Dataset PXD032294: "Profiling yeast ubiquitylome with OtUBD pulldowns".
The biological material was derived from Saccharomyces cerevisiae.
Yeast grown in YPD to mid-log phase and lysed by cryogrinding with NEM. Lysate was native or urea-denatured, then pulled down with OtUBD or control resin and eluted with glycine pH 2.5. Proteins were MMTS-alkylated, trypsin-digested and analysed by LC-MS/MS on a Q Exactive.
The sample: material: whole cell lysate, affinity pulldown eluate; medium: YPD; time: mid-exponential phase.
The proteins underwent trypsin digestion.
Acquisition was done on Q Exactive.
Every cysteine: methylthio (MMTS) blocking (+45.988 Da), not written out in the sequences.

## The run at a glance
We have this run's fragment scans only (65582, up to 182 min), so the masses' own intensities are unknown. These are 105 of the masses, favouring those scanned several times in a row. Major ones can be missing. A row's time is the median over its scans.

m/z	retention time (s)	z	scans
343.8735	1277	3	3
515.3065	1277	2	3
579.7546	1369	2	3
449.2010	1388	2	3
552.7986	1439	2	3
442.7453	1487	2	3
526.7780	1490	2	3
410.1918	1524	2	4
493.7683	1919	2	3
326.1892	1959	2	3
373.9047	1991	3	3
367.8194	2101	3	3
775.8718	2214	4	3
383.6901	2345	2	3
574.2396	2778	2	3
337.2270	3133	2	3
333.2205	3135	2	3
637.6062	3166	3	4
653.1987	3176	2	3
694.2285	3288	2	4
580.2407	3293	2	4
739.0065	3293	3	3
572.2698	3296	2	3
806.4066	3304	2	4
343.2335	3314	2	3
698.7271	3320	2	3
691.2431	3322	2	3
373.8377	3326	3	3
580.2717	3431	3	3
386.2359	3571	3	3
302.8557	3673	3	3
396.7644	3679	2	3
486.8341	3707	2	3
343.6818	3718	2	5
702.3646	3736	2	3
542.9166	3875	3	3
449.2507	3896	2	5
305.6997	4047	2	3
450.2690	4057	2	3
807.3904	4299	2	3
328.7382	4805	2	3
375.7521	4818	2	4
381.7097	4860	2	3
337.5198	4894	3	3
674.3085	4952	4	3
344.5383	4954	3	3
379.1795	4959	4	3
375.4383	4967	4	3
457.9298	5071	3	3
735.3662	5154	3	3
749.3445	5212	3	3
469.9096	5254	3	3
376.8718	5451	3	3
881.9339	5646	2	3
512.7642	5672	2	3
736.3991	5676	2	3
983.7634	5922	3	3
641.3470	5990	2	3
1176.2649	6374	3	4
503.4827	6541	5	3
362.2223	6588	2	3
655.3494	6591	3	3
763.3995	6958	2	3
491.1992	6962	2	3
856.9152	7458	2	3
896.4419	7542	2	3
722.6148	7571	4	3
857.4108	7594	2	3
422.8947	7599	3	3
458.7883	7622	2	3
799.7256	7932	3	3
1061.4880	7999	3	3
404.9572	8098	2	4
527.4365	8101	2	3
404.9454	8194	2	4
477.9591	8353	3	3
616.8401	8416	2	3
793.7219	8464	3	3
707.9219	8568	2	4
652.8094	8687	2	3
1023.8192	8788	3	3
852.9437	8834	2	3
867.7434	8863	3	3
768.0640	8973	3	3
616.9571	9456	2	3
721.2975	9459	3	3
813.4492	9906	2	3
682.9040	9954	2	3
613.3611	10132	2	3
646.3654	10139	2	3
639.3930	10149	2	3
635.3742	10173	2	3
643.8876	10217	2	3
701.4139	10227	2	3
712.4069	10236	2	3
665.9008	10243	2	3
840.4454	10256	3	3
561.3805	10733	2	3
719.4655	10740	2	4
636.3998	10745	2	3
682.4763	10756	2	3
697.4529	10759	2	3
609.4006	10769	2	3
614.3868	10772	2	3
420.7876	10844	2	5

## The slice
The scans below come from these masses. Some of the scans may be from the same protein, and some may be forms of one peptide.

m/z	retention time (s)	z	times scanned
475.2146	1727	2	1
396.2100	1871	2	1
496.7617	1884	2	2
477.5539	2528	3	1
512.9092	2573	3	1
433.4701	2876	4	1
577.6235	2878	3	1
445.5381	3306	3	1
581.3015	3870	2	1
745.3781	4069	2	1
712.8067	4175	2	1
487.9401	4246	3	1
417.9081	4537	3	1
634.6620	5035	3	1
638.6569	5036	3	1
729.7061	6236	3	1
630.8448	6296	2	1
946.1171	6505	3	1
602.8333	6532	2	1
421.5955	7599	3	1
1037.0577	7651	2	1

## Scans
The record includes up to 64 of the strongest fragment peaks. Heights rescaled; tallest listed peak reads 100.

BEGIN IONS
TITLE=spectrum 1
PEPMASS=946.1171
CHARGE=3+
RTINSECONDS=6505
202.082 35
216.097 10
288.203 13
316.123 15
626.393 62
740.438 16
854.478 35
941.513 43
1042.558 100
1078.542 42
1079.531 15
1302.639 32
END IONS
Proposed peptide: SNNYYYNKDNFGNSLTSNNPQLLR, fairly confident, 90%
Identified fragments: y2 288.203, y5 626.393, y6 740.438, y7 854.478, y8 941.513, y9 1042.558, b2 202.082, b3 316.123

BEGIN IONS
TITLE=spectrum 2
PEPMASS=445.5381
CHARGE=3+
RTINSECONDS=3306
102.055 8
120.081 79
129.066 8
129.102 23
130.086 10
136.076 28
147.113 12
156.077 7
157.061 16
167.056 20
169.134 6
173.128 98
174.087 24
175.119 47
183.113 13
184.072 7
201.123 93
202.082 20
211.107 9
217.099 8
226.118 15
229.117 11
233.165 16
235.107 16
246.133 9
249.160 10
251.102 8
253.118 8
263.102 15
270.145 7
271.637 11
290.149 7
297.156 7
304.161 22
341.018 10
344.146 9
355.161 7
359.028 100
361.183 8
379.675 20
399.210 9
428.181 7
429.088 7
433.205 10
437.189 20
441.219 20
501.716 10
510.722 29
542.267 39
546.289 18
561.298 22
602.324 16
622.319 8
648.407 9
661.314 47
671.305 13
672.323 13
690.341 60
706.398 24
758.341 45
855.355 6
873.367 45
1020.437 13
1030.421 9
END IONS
Proposed peptide: NSLFDSETHER, confident, 99%
Identified fragments: y1 175.119, y2 304.161, y3 441.219, y4 542.267, y4++ 271.637, y5 671.305, y6 758.341, y6++ 379.675, y7 873.367, y7++ 437.189, y8 1020.437, y8++ 510.722, b2 202.082, y7-H2O 855.355, y7-H2O++ 428.181, y8-H2O++ 501.716, b2-H2O 184.072, b3-H2O 297.156, a2 174.087, imm(E) 102.055, imm(F) 120.081

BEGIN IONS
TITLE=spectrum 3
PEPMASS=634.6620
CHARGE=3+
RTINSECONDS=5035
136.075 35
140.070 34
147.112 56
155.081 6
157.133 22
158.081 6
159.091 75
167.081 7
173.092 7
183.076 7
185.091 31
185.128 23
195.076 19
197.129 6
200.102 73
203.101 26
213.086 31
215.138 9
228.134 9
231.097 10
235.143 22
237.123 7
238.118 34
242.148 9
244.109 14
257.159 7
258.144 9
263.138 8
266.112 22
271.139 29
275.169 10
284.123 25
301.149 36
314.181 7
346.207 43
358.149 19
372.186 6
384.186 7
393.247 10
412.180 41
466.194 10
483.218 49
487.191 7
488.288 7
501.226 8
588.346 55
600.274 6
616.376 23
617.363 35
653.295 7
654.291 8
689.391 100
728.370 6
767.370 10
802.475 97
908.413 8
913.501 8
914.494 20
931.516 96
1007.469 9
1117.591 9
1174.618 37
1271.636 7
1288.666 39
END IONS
Proposed peptide: ETAQAINGWELTK[GG]AQK, fairly confident, 90%
Identified fragments: y1 147.112, y2 275.169, y3 346.207, y4 588.346, y5 689.391, y6 802.475, y7 931.516, y8 1117.591, y9 1174.618, y10 1288.666, b2 231.097, b5 501.226, y2-H2O 257.159, y2-NH3 258.144, y7-H2O 913.501, y7-NH3 914.494, y10-NH3 1271.636, b2-H2O 213.086, b3-H2O 284.123, b4-H2O 412.180, b5-H2O 483.218, b8-H2O 767.370, a2 203.101, TA-H2O internal 155.081, AI-CO internal 157.133, TA internal 173.092, AI internal 185.128, LT-H2O internal 197.129, AQ internal 200.102, LT internal 215.138, IN internal 228.134, GW internal 244.109, AQA internal 271.139, TAQ internal 301.149, K[GG]A internal 314.181, NGW internal 358.149, TAQA internal 372.186, NGWE internal 487.191, imm(W) 159.091

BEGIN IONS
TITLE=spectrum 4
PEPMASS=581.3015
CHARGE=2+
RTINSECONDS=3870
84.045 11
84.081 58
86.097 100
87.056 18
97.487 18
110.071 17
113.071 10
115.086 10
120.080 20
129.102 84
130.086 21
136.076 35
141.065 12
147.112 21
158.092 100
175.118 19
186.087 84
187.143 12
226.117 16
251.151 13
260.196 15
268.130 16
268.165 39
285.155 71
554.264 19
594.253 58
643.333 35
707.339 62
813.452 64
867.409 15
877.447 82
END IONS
Proposed peptide: NAVGILGNM[Oxidation]EK, confident, 99%
Identified fragments: y1 147.112, y5 594.253, y6 707.339, y8 877.447, b2 186.087, b3 285.155, y1-H2O 129.102, y1-NH3 130.086, b3-NH3 268.130, a1 87.056, a2 158.092, imm(E-H2O) 84.045, imm(K-NH3) 84.081, imm(L/I) 86.097

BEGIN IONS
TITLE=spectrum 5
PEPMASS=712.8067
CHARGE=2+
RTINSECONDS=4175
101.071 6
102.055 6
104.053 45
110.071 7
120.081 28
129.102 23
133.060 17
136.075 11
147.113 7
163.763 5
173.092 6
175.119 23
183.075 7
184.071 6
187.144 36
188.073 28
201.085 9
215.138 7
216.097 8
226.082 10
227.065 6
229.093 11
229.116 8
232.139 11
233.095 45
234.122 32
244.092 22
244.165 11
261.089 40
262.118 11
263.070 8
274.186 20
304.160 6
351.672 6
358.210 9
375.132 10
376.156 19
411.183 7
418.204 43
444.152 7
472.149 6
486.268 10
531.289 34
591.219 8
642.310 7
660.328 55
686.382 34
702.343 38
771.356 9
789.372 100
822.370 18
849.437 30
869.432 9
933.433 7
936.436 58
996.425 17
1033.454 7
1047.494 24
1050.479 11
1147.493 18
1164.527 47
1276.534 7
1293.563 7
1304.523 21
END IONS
Proposed peptide: MENNFEEINER, confident, 99%
Identified fragments: y1 175.119, y2 304.160, y3 418.204, y4 531.289, y5 660.328, y6 789.372, y7 936.436, y8 1050.479, y9 1164.527, y10 1293.563, b2 261.089, b3 375.132, y5-H2O 642.310, y6-H2O 771.356, y8-NH3 1033.454, y9-NH3 1147.493, y10-NH3 1276.534, b4-NH3 472.149, a2 233.095, EN-CO internal 216.097, EN-H2O internal 226.082, NN internal 229.093, NF-CO internal 234.122, EN internal 244.092, NF internal 262.118, imm(E) 102.055, imm(M) 104.053, imm(F) 120.081
Probably mixed in: EAIDM[Oxidation]YSIQNPK [z=2] - y1 147.113, b2 201.085, y2 244.165, y3 358.210, y4 486.268, y6 686.382, y7 849.437

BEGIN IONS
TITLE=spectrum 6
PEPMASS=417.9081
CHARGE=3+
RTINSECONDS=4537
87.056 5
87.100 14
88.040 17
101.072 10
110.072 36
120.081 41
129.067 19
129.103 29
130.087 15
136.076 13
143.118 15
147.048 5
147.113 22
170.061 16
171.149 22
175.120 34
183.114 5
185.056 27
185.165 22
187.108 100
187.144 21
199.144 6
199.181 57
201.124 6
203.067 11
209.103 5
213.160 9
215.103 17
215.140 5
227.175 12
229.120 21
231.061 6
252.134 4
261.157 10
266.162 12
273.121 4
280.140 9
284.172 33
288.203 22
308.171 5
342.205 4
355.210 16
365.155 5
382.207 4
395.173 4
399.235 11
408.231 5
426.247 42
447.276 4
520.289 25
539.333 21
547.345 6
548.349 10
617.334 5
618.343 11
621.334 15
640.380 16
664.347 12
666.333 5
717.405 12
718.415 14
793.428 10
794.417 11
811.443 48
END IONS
Proposed peptide: ILDVGNTLAAHK, confident, 99%
Identified fragments: y1 147.113, y2 284.172, y3 355.210, y4 426.247, y5 539.333, y6 640.380, y8 811.443, b2 227.175, b3 342.205, y1-H2O 129.103, y1-NH3 130.087, y2-H2O 266.162, y8-H2O 793.428, y8-NH3 794.417, a2 199.181, GNT internal 273.121, AAH internal 280.140, imm(N) 87.056, imm(D) 88.040, imm(H) 110.072

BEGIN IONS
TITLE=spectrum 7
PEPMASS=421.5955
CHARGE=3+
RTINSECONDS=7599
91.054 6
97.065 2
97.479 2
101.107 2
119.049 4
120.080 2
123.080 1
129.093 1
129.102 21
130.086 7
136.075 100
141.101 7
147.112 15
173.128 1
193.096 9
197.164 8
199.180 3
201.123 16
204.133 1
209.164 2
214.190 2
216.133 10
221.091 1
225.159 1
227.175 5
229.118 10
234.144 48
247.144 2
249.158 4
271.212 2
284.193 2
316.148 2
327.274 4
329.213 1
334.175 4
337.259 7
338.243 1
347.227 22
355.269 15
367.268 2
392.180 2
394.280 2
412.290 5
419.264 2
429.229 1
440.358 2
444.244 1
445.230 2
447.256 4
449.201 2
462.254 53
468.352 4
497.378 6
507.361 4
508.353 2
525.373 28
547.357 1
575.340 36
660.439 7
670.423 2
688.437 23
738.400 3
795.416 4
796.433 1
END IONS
Proposed peptide: KLLLGYLDISK, confident, 99%
Identified fragments: y1 147.112, y2 234.144, y3 347.227, y4 462.254, y5 575.340, y6 738.400, y7 795.416, b3 355.269, b4 468.352, b5 525.373, b6 688.437, y1-H2O 129.102, y1-NH3 130.086, y2-H2O 216.133, y3-H2O 329.213, y4-H2O 444.244, y4-NH3 445.230, b2-NH3 225.159, b3-H2O 337.259, b3-NH3 338.243, b5-H2O 507.361, b5-NH3 508.353, b6-H2O 670.423, a1 101.107, a2 214.190, a3 327.274, a4 440.358, a5 497.378, a6 660.439, IS-CO internal 173.128, GY-CO internal 193.096, LL-CO internal 199.180, IS internal 201.123, GY internal 221.091, LL internal 227.175, LD internal 229.118, LLG internal 284.193, DIS internal 316.148, LGY internal 334.175, YLD internal 392.180, LDIS internal 429.229, LLGY internal 447.256, GYLD internal 449.201, imm(Y) 136.075

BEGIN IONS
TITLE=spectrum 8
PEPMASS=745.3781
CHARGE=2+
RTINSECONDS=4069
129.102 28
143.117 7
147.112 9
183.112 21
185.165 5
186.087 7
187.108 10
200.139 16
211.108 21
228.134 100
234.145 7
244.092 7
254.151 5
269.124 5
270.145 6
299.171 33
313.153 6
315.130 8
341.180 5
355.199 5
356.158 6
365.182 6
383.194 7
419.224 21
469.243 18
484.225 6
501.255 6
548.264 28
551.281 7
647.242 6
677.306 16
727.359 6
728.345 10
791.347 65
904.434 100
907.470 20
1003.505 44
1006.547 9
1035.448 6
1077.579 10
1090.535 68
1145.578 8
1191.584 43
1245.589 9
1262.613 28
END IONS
Proposed peptide: LNATSVINEEGQSK, confident, 99%
Identified fragments: y1 147.112, y2 234.145, y4 419.224, y5 548.264, y6 677.306, y7 791.347, y8 904.434, y9 1003.505, y10 1090.535, y11 1191.584, y12 1262.613, b2 228.134, b3 299.171, y1-H2O 129.102, y12-NH3 1245.589, b2-NH3 211.108, b4-NH3 383.194, b5-H2O 469.243, a2 200.139, NA internal 186.087, SV internal 187.108, NE internal 244.092, EGQ internal 315.130

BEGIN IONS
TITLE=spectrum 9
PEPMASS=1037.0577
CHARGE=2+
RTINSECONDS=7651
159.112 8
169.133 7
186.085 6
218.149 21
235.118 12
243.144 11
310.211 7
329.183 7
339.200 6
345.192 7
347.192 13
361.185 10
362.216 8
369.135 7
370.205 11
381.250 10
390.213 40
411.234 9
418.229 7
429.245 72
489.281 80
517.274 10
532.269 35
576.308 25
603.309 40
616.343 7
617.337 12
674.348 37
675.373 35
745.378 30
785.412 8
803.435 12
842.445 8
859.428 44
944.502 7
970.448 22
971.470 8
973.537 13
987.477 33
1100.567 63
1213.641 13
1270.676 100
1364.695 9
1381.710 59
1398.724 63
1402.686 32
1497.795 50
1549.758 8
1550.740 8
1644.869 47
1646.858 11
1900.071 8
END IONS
Proposed peptide: SVK[GG]FVQGLLQNAAANAEAK, fairly confident, 90%
Identified fragments: y2 218.149, y3 347.192, y4 418.229, y5 532.269, y6 603.309, y7 674.348, y8 745.378, y9 859.428, y10 987.477, y11 1100.567, y12 1213.641, y13 1270.676, y14 1398.724, y15 1497.795, y16 1644.869, b3 429.245, b4 576.308, b5 675.373, b6 803.435, b8 973.537, y3-H2O 329.183, y10-NH3 970.448, y14-NH3 1381.710, b3-H2O 411.234, b7-H2O 842.445, a2 159.112, QG internal 186.085, K[GG]F-CO internal 362.216, K[GG]F internal 390.213, VK[GG]F internal 489.281, K[GG]FVQ internal 617.337

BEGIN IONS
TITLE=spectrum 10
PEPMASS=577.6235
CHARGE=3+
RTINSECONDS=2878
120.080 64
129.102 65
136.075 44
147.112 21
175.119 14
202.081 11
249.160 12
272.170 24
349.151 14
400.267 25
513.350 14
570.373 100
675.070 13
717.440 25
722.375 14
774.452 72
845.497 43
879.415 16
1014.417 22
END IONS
Proposed peptide: NSSHSNTGTAGFGLKPR, confident, 99%
Identified fragments: y1 175.119, y2 272.170, y3 400.267, y4 513.350, y5 570.373, y6 717.440, y7 774.452, y8 845.497, b2 202.081, b11 1014.417, imm(F) 120.080

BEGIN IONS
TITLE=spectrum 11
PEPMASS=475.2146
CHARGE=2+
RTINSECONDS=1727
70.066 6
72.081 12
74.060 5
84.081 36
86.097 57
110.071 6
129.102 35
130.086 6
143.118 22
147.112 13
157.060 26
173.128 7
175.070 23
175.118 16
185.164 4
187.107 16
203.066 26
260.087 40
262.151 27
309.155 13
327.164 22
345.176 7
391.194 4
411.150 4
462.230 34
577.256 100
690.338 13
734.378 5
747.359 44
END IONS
Proposed peptide: SDGIDAESR, confident, 99%
Identified fragments: y1 175.118, y2 262.151, y3 391.194, y4 462.230, y5 577.256, y6 690.338, y7 747.359, b2 203.066, b3 260.087, a2 175.070, imm(L/I) 86.097

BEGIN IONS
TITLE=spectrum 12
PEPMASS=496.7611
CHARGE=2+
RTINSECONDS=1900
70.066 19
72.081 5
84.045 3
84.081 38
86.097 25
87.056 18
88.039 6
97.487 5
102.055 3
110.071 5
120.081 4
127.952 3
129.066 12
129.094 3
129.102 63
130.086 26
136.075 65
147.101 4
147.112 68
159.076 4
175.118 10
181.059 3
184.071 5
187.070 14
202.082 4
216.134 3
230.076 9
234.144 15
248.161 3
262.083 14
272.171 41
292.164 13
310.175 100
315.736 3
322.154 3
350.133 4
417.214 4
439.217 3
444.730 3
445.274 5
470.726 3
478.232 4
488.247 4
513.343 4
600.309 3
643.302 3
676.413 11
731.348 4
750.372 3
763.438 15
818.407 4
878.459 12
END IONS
Proposed peptide: NDSYRPIK, leaning, 80%
Identified fragments: y1 147.112, y4 513.343, y5 676.413, y6 763.438, y7 878.459, b2 230.076, y1-H2O 129.102, y1-NH3 130.086, a1 87.056, a2 202.082, parent-NH3++ 488.247, imm(P) 70.066, imm(K-NH3) 84.081, imm(L/I) 86.097, imm(D) 88.039, imm(Y) 136.075

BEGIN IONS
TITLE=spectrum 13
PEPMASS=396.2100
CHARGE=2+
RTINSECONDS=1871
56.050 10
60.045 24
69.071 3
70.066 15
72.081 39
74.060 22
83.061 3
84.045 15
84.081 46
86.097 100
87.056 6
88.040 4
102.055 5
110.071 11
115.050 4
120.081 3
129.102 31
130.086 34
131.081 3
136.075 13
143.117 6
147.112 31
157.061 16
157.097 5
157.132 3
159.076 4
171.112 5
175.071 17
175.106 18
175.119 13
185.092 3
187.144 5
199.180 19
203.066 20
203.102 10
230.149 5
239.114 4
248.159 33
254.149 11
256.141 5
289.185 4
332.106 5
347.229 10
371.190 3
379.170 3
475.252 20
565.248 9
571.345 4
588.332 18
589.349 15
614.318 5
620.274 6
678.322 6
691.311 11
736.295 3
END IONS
Proposed peptide: SDELVTK, confident, 99%
Identified fragments: y1 147.112, y2 248.159, y3 347.229, y5 589.349, b2 203.066, b3 332.106, y1-H2O 129.102, y1-NH3 130.086, y2-H2O 230.149, y5-H2O 571.345, a1 60.045, a2 175.071, imm(V) 72.081, imm(T) 74.060, imm(E-H2O) 84.045, imm(K-NH3) 84.081, imm(L/I) 86.097, imm(D) 88.040, imm(E) 102.055

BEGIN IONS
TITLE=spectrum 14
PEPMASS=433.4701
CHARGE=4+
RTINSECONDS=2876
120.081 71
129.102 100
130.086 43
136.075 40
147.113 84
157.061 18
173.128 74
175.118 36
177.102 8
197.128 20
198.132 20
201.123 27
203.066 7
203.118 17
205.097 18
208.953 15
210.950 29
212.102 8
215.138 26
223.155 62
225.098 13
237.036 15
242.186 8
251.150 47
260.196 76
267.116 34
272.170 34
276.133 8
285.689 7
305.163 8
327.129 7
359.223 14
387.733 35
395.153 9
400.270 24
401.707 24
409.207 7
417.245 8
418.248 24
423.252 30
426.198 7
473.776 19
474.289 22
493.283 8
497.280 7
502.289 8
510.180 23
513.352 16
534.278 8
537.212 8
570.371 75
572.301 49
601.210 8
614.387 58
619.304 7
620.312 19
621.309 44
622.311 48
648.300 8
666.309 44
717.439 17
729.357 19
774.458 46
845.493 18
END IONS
Same neutral mass as scan 10, in a different charge state and at about the same time. Shared peaks include scan 10's y1, y2, y3, y4, y5, y6, y7 and y8.
Proposed peptide: NSSHSNTGTAGFGLKPR, confident, 99%
Identified fragments: y1 175.118, y2 272.170, y3 400.270, y4 513.352, y5 570.371, y5++ 285.689, y6 717.439, y6++ 359.223, y7 774.458, y7++ 387.733, y8 845.493, y8++ 423.252, y9++ 473.776, y10++ 502.289, y10-H2O++ 493.283, AGF internal 276.133, imm(F) 120.081

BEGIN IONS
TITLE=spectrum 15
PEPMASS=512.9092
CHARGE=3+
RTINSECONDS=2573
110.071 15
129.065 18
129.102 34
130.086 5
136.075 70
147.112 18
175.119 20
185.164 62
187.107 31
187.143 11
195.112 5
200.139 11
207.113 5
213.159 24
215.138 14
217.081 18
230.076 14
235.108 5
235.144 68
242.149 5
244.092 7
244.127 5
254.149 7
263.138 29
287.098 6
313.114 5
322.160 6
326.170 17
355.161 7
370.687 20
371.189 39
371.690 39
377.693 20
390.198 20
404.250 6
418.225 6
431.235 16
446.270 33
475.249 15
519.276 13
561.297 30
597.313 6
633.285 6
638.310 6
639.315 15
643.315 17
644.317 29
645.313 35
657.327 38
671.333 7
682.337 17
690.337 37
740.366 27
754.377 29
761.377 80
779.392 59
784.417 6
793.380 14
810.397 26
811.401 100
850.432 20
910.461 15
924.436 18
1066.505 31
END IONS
Proposed peptide: AGDNISEAPYDKEK, confident, 99%
Identified fragments: y1 147.112, y3 404.250, y4 519.276, y5 682.337, y6 779.392, y6++ 390.198, y7 850.432, y9 1066.505, b2 129.065, b3 244.092, y1-H2O 129.102, y1-NH3 130.086, y6-H2O 761.377, y11-H2O++ 638.310, GDN internal 287.098, PYDKE internal 633.285, imm(Y) 136.075

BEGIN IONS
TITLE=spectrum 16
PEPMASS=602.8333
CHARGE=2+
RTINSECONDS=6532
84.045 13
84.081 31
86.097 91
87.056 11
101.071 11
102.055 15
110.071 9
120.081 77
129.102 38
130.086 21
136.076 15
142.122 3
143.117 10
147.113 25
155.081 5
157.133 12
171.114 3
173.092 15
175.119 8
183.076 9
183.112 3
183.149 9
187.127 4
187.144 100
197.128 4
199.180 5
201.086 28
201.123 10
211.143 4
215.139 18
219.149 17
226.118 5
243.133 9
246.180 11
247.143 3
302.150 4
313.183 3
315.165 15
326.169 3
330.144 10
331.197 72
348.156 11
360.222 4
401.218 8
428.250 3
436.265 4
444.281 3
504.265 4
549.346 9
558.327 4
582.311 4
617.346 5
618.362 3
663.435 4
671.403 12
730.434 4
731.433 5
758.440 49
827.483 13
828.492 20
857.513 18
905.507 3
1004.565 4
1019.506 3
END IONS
Proposed peptide: EAFVSLNIPSK, confident, 99%
Identified fragments: y1 147.113, y3 331.197, y4 444.281, y5 558.327, y6 671.403, y7 758.440, y8 857.513, y9 1004.565, b2 201.086, b3 348.156, y1-H2O 129.102, y1-NH3 130.086, y3-H2O 313.183, b2-H2O 183.076, b3-H2O 330.144, a1 102.055, a2 173.092, SL-H2O internal 183.112, IP-CO internal 183.149, SL internal 201.123, IP internal 211.143, FV-CO internal 219.149, FV internal 247.143, SLN internal 315.165, SLNI internal 428.250, imm(E-H2O) 84.045, imm(K-NH3) 84.081, imm(L/I) 86.097, imm(N) 87.056, imm(F) 120.081

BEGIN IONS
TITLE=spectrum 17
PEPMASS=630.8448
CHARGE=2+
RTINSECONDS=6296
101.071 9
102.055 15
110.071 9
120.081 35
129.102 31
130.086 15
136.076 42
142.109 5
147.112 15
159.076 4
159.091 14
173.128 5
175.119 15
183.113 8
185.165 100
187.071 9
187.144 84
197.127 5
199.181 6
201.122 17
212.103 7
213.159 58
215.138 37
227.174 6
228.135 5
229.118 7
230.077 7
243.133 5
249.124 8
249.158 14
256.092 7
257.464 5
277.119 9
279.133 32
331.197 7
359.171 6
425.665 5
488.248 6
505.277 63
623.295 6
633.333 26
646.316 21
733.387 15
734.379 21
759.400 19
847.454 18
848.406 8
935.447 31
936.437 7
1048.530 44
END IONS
Proposed peptide: VILSDVEPNFK, confident, 99%
Identified fragments: y1 147.112, y4 505.277, y6 733.387, y7 848.406, y8 935.447, y9 1048.530, b2 213.159, y1-H2O 129.102, y1-NH3 130.086, y4-NH3 488.248, a2 185.165, LS-CO internal 173.128, LS-H2O internal 183.113, IL-CO internal 199.181, LS internal 201.122, PN internal 212.103, IL internal 227.174, VE internal 229.118, PNF internal 359.171, imm(E) 102.055, imm(F) 120.081

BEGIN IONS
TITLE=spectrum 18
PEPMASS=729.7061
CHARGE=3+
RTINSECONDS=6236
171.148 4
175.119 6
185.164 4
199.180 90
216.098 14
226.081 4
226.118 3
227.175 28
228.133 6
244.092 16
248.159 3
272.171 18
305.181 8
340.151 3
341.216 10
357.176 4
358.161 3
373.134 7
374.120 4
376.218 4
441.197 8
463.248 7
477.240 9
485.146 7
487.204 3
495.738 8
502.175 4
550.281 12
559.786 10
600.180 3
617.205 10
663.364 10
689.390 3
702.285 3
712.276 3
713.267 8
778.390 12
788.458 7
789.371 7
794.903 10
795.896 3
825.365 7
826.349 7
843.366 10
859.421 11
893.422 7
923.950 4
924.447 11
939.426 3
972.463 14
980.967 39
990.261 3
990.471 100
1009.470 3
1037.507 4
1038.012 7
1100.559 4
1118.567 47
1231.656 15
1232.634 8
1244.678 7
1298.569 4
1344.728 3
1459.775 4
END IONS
Proposed peptide: LLNEEEDLIKPDDISSAGTK, confident, 99%
Identified fragments: y2 248.159, y3 305.181, y4 376.218, y5 463.248, y6 550.281, y7 663.364, y8 778.390, y9 893.422, y10 990.471, y10++ 495.738, y11 1118.567, y11++ 559.786, y12 1231.656, y13 1344.728, y15++ 794.903, y16++ 859.421, y17++ 923.950, y18++ 980.967, y19++ 1037.507, b2 227.175, b3 341.216, b7 843.366, y10-H2O 972.463, y11-H2O 1100.559, b7-H2O 825.365, b7-NH3 826.349, b8-NH3 939.426, a2 199.180, SAG internal 216.098, NE-H2O internal 226.081, LN internal 228.133, NE internal 244.092, EDL-H2O internal 340.151, LNE internal 357.176, EDL internal 358.161, NEE internal 373.134, EED internal 374.120, PDDI internal 441.197, EEDL internal 487.204, NEEE internal 502.175, y19++ iso1 1038.012

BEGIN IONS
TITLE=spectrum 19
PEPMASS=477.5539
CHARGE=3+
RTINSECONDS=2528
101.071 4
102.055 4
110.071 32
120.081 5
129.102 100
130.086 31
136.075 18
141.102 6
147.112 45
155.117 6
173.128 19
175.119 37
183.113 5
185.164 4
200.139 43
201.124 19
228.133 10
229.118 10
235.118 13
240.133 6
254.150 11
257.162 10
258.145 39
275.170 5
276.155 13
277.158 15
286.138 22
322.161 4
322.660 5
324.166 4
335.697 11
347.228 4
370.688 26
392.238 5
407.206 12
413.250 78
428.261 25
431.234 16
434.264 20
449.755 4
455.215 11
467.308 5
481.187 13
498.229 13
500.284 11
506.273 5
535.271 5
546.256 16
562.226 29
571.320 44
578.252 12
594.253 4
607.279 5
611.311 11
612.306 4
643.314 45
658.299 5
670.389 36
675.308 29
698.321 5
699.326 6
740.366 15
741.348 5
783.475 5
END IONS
Proposed peptide: M[Oxidation]REEIPHMDQK isolated at M+1, fairly confident, 85%
Identified fragments: y1 147.112, y2 275.170, y5 658.299, b4 562.226, b5 675.308, b7++ 455.215, b9++ 578.252, y1-H2O 129.102, y1-NH3 130.086, y2-H2O 257.162, y2-NH3 258.145, b4-CH4SO 498.229, b5-CH4SO 611.311, PHMD internal 481.187, imm(Q) 101.071, imm(E) 102.055, imm(H) 110.071

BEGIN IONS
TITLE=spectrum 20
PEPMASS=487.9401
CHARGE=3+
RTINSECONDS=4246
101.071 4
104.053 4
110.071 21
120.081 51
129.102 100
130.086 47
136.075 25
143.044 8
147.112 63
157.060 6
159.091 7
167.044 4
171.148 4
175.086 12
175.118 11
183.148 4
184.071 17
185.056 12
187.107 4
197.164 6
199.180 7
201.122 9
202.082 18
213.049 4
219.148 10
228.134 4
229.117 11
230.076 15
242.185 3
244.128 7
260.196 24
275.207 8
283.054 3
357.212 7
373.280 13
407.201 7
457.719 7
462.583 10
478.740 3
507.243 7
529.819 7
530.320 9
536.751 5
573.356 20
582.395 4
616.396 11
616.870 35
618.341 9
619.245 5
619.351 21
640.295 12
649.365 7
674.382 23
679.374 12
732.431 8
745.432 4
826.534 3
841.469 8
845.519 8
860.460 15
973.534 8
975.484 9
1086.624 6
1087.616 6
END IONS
Proposed peptide: NDSYRPIKDIIK, confident, 99%
Identified fragments: y1 147.112, y2 260.196, y3 373.280, y5 616.396, y7 826.534, y9++ 573.356, y10++ 616.870, y11++ 674.382, b2 230.076, y1-H2O 129.102, y1-NH3 130.086, y2-H2O 242.185, b2-NH3 213.049, b5-NH3 619.245, b9-NH3++ 536.751, a2 202.082, IKD internal 357.212, SYR internal 407.201, imm(Y) 136.075

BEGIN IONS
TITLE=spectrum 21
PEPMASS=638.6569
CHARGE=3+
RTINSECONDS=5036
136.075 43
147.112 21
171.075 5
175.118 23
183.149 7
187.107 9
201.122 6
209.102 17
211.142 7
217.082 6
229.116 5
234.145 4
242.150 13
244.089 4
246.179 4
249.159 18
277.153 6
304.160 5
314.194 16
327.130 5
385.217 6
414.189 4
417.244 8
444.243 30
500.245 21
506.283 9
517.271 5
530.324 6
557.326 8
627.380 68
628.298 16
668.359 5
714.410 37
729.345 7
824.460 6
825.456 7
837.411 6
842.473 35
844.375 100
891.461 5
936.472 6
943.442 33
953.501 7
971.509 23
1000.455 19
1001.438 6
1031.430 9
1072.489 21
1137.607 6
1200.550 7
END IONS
Proposed peptide: RLDDQTDVEQSPLLER, confident, 99%
Identified fragments: y1 175.118, y2 304.160, y3 417.244, y4 530.324, y5 627.380, y5++ 314.194, y6 714.410, y7 842.473, y8 971.509, b3 385.217, b4 500.245, b5 628.298, b6 729.345, b7 844.375, b8 943.442, b9 1072.489, b10 1200.550, y7-H2O 824.460, y8-H2O 953.501, PL-CO internal 183.149, LD-CO internal 201.122, PL internal 211.142, TD internal 217.082, LD internal 229.116, DQ internal 244.089

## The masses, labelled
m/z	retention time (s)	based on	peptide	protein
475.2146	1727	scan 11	SDGIDAESR	TCO89
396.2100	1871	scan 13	SDELVTK	AVL9
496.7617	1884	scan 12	NDSYRPIK (uncertain)	HGH1, if the peptide is right
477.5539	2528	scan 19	M[Oxidation]REEIPHMDQK isolated at M+1	EPS1
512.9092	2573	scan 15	AGDNISEAPYDKEK	TCO89
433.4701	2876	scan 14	NSSHSNTGTAGFGLKPR	TCO89
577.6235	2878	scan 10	NSSHSNTGTAGFGLKPR	TCO89
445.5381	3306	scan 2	NSLFDSETHER	HGH1
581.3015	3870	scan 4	NAVGILGNM[Oxidation]EK	EPS1
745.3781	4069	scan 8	LNATSVINEEGQSK	TCO89
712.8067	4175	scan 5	MENNFEEINER	EPS1
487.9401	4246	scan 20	NDSYRPIKDIIK	HGH1
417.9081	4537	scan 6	ILDVGNTLAAHK	TCO89
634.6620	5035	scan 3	ETAQAINGWELTK[GG]AQK	RPL17A (or a close relative)
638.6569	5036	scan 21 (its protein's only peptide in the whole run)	RLDDQTDVEQSPLLER	MCH1 (rests on one peptide)
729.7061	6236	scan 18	LLNEEEDLIKPDDISSAGTK	TCO89
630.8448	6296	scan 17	VILSDVEPNFK	SKP2
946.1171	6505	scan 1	SNNYYYNKDNFGNSLTSNNPQLLR	EPS1
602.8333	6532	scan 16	EAFVSLNIPSK	EPS1
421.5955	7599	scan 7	KLLLGYLDISK	EPS1
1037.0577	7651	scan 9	SVK[GG]FVQGLLQNAAANAEAK	RPL17A (or a close relative)

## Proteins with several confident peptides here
- Scans 1, 4, 5, 7, 16 and 19: 6 peptides of ER-retained PMA1-suppressing protein 1 (EPS1, P40557). These scans cover residues 506-516, 541-562, 587-621 and 686-696 of its 701 residues.
- Scans 2 and 20: 2 peptides of Protein HGH1 (HGH1, P48362). These scans cover residues 41-52 and 237-247 of its 394 residues. Scan 12 may belong here too.
- Scans 3 and 9: 2 peptides of Large ribosomal subunit protein uL22A (RPL17A, P05740). These scans cover residues 31-46 and 87-105 of its 184 residues. Each could also come from a close relative.
- Scans 6, 8, 10, 11, 14, 15 and 18: 6 peptides of Target of rapamycin complex 1 subunit TCO89 (TCO89, Q08921). These scans cover residues 118-134, 263-276, 300-313, 315-326, 372-391 and 582-590 of its 799 residues.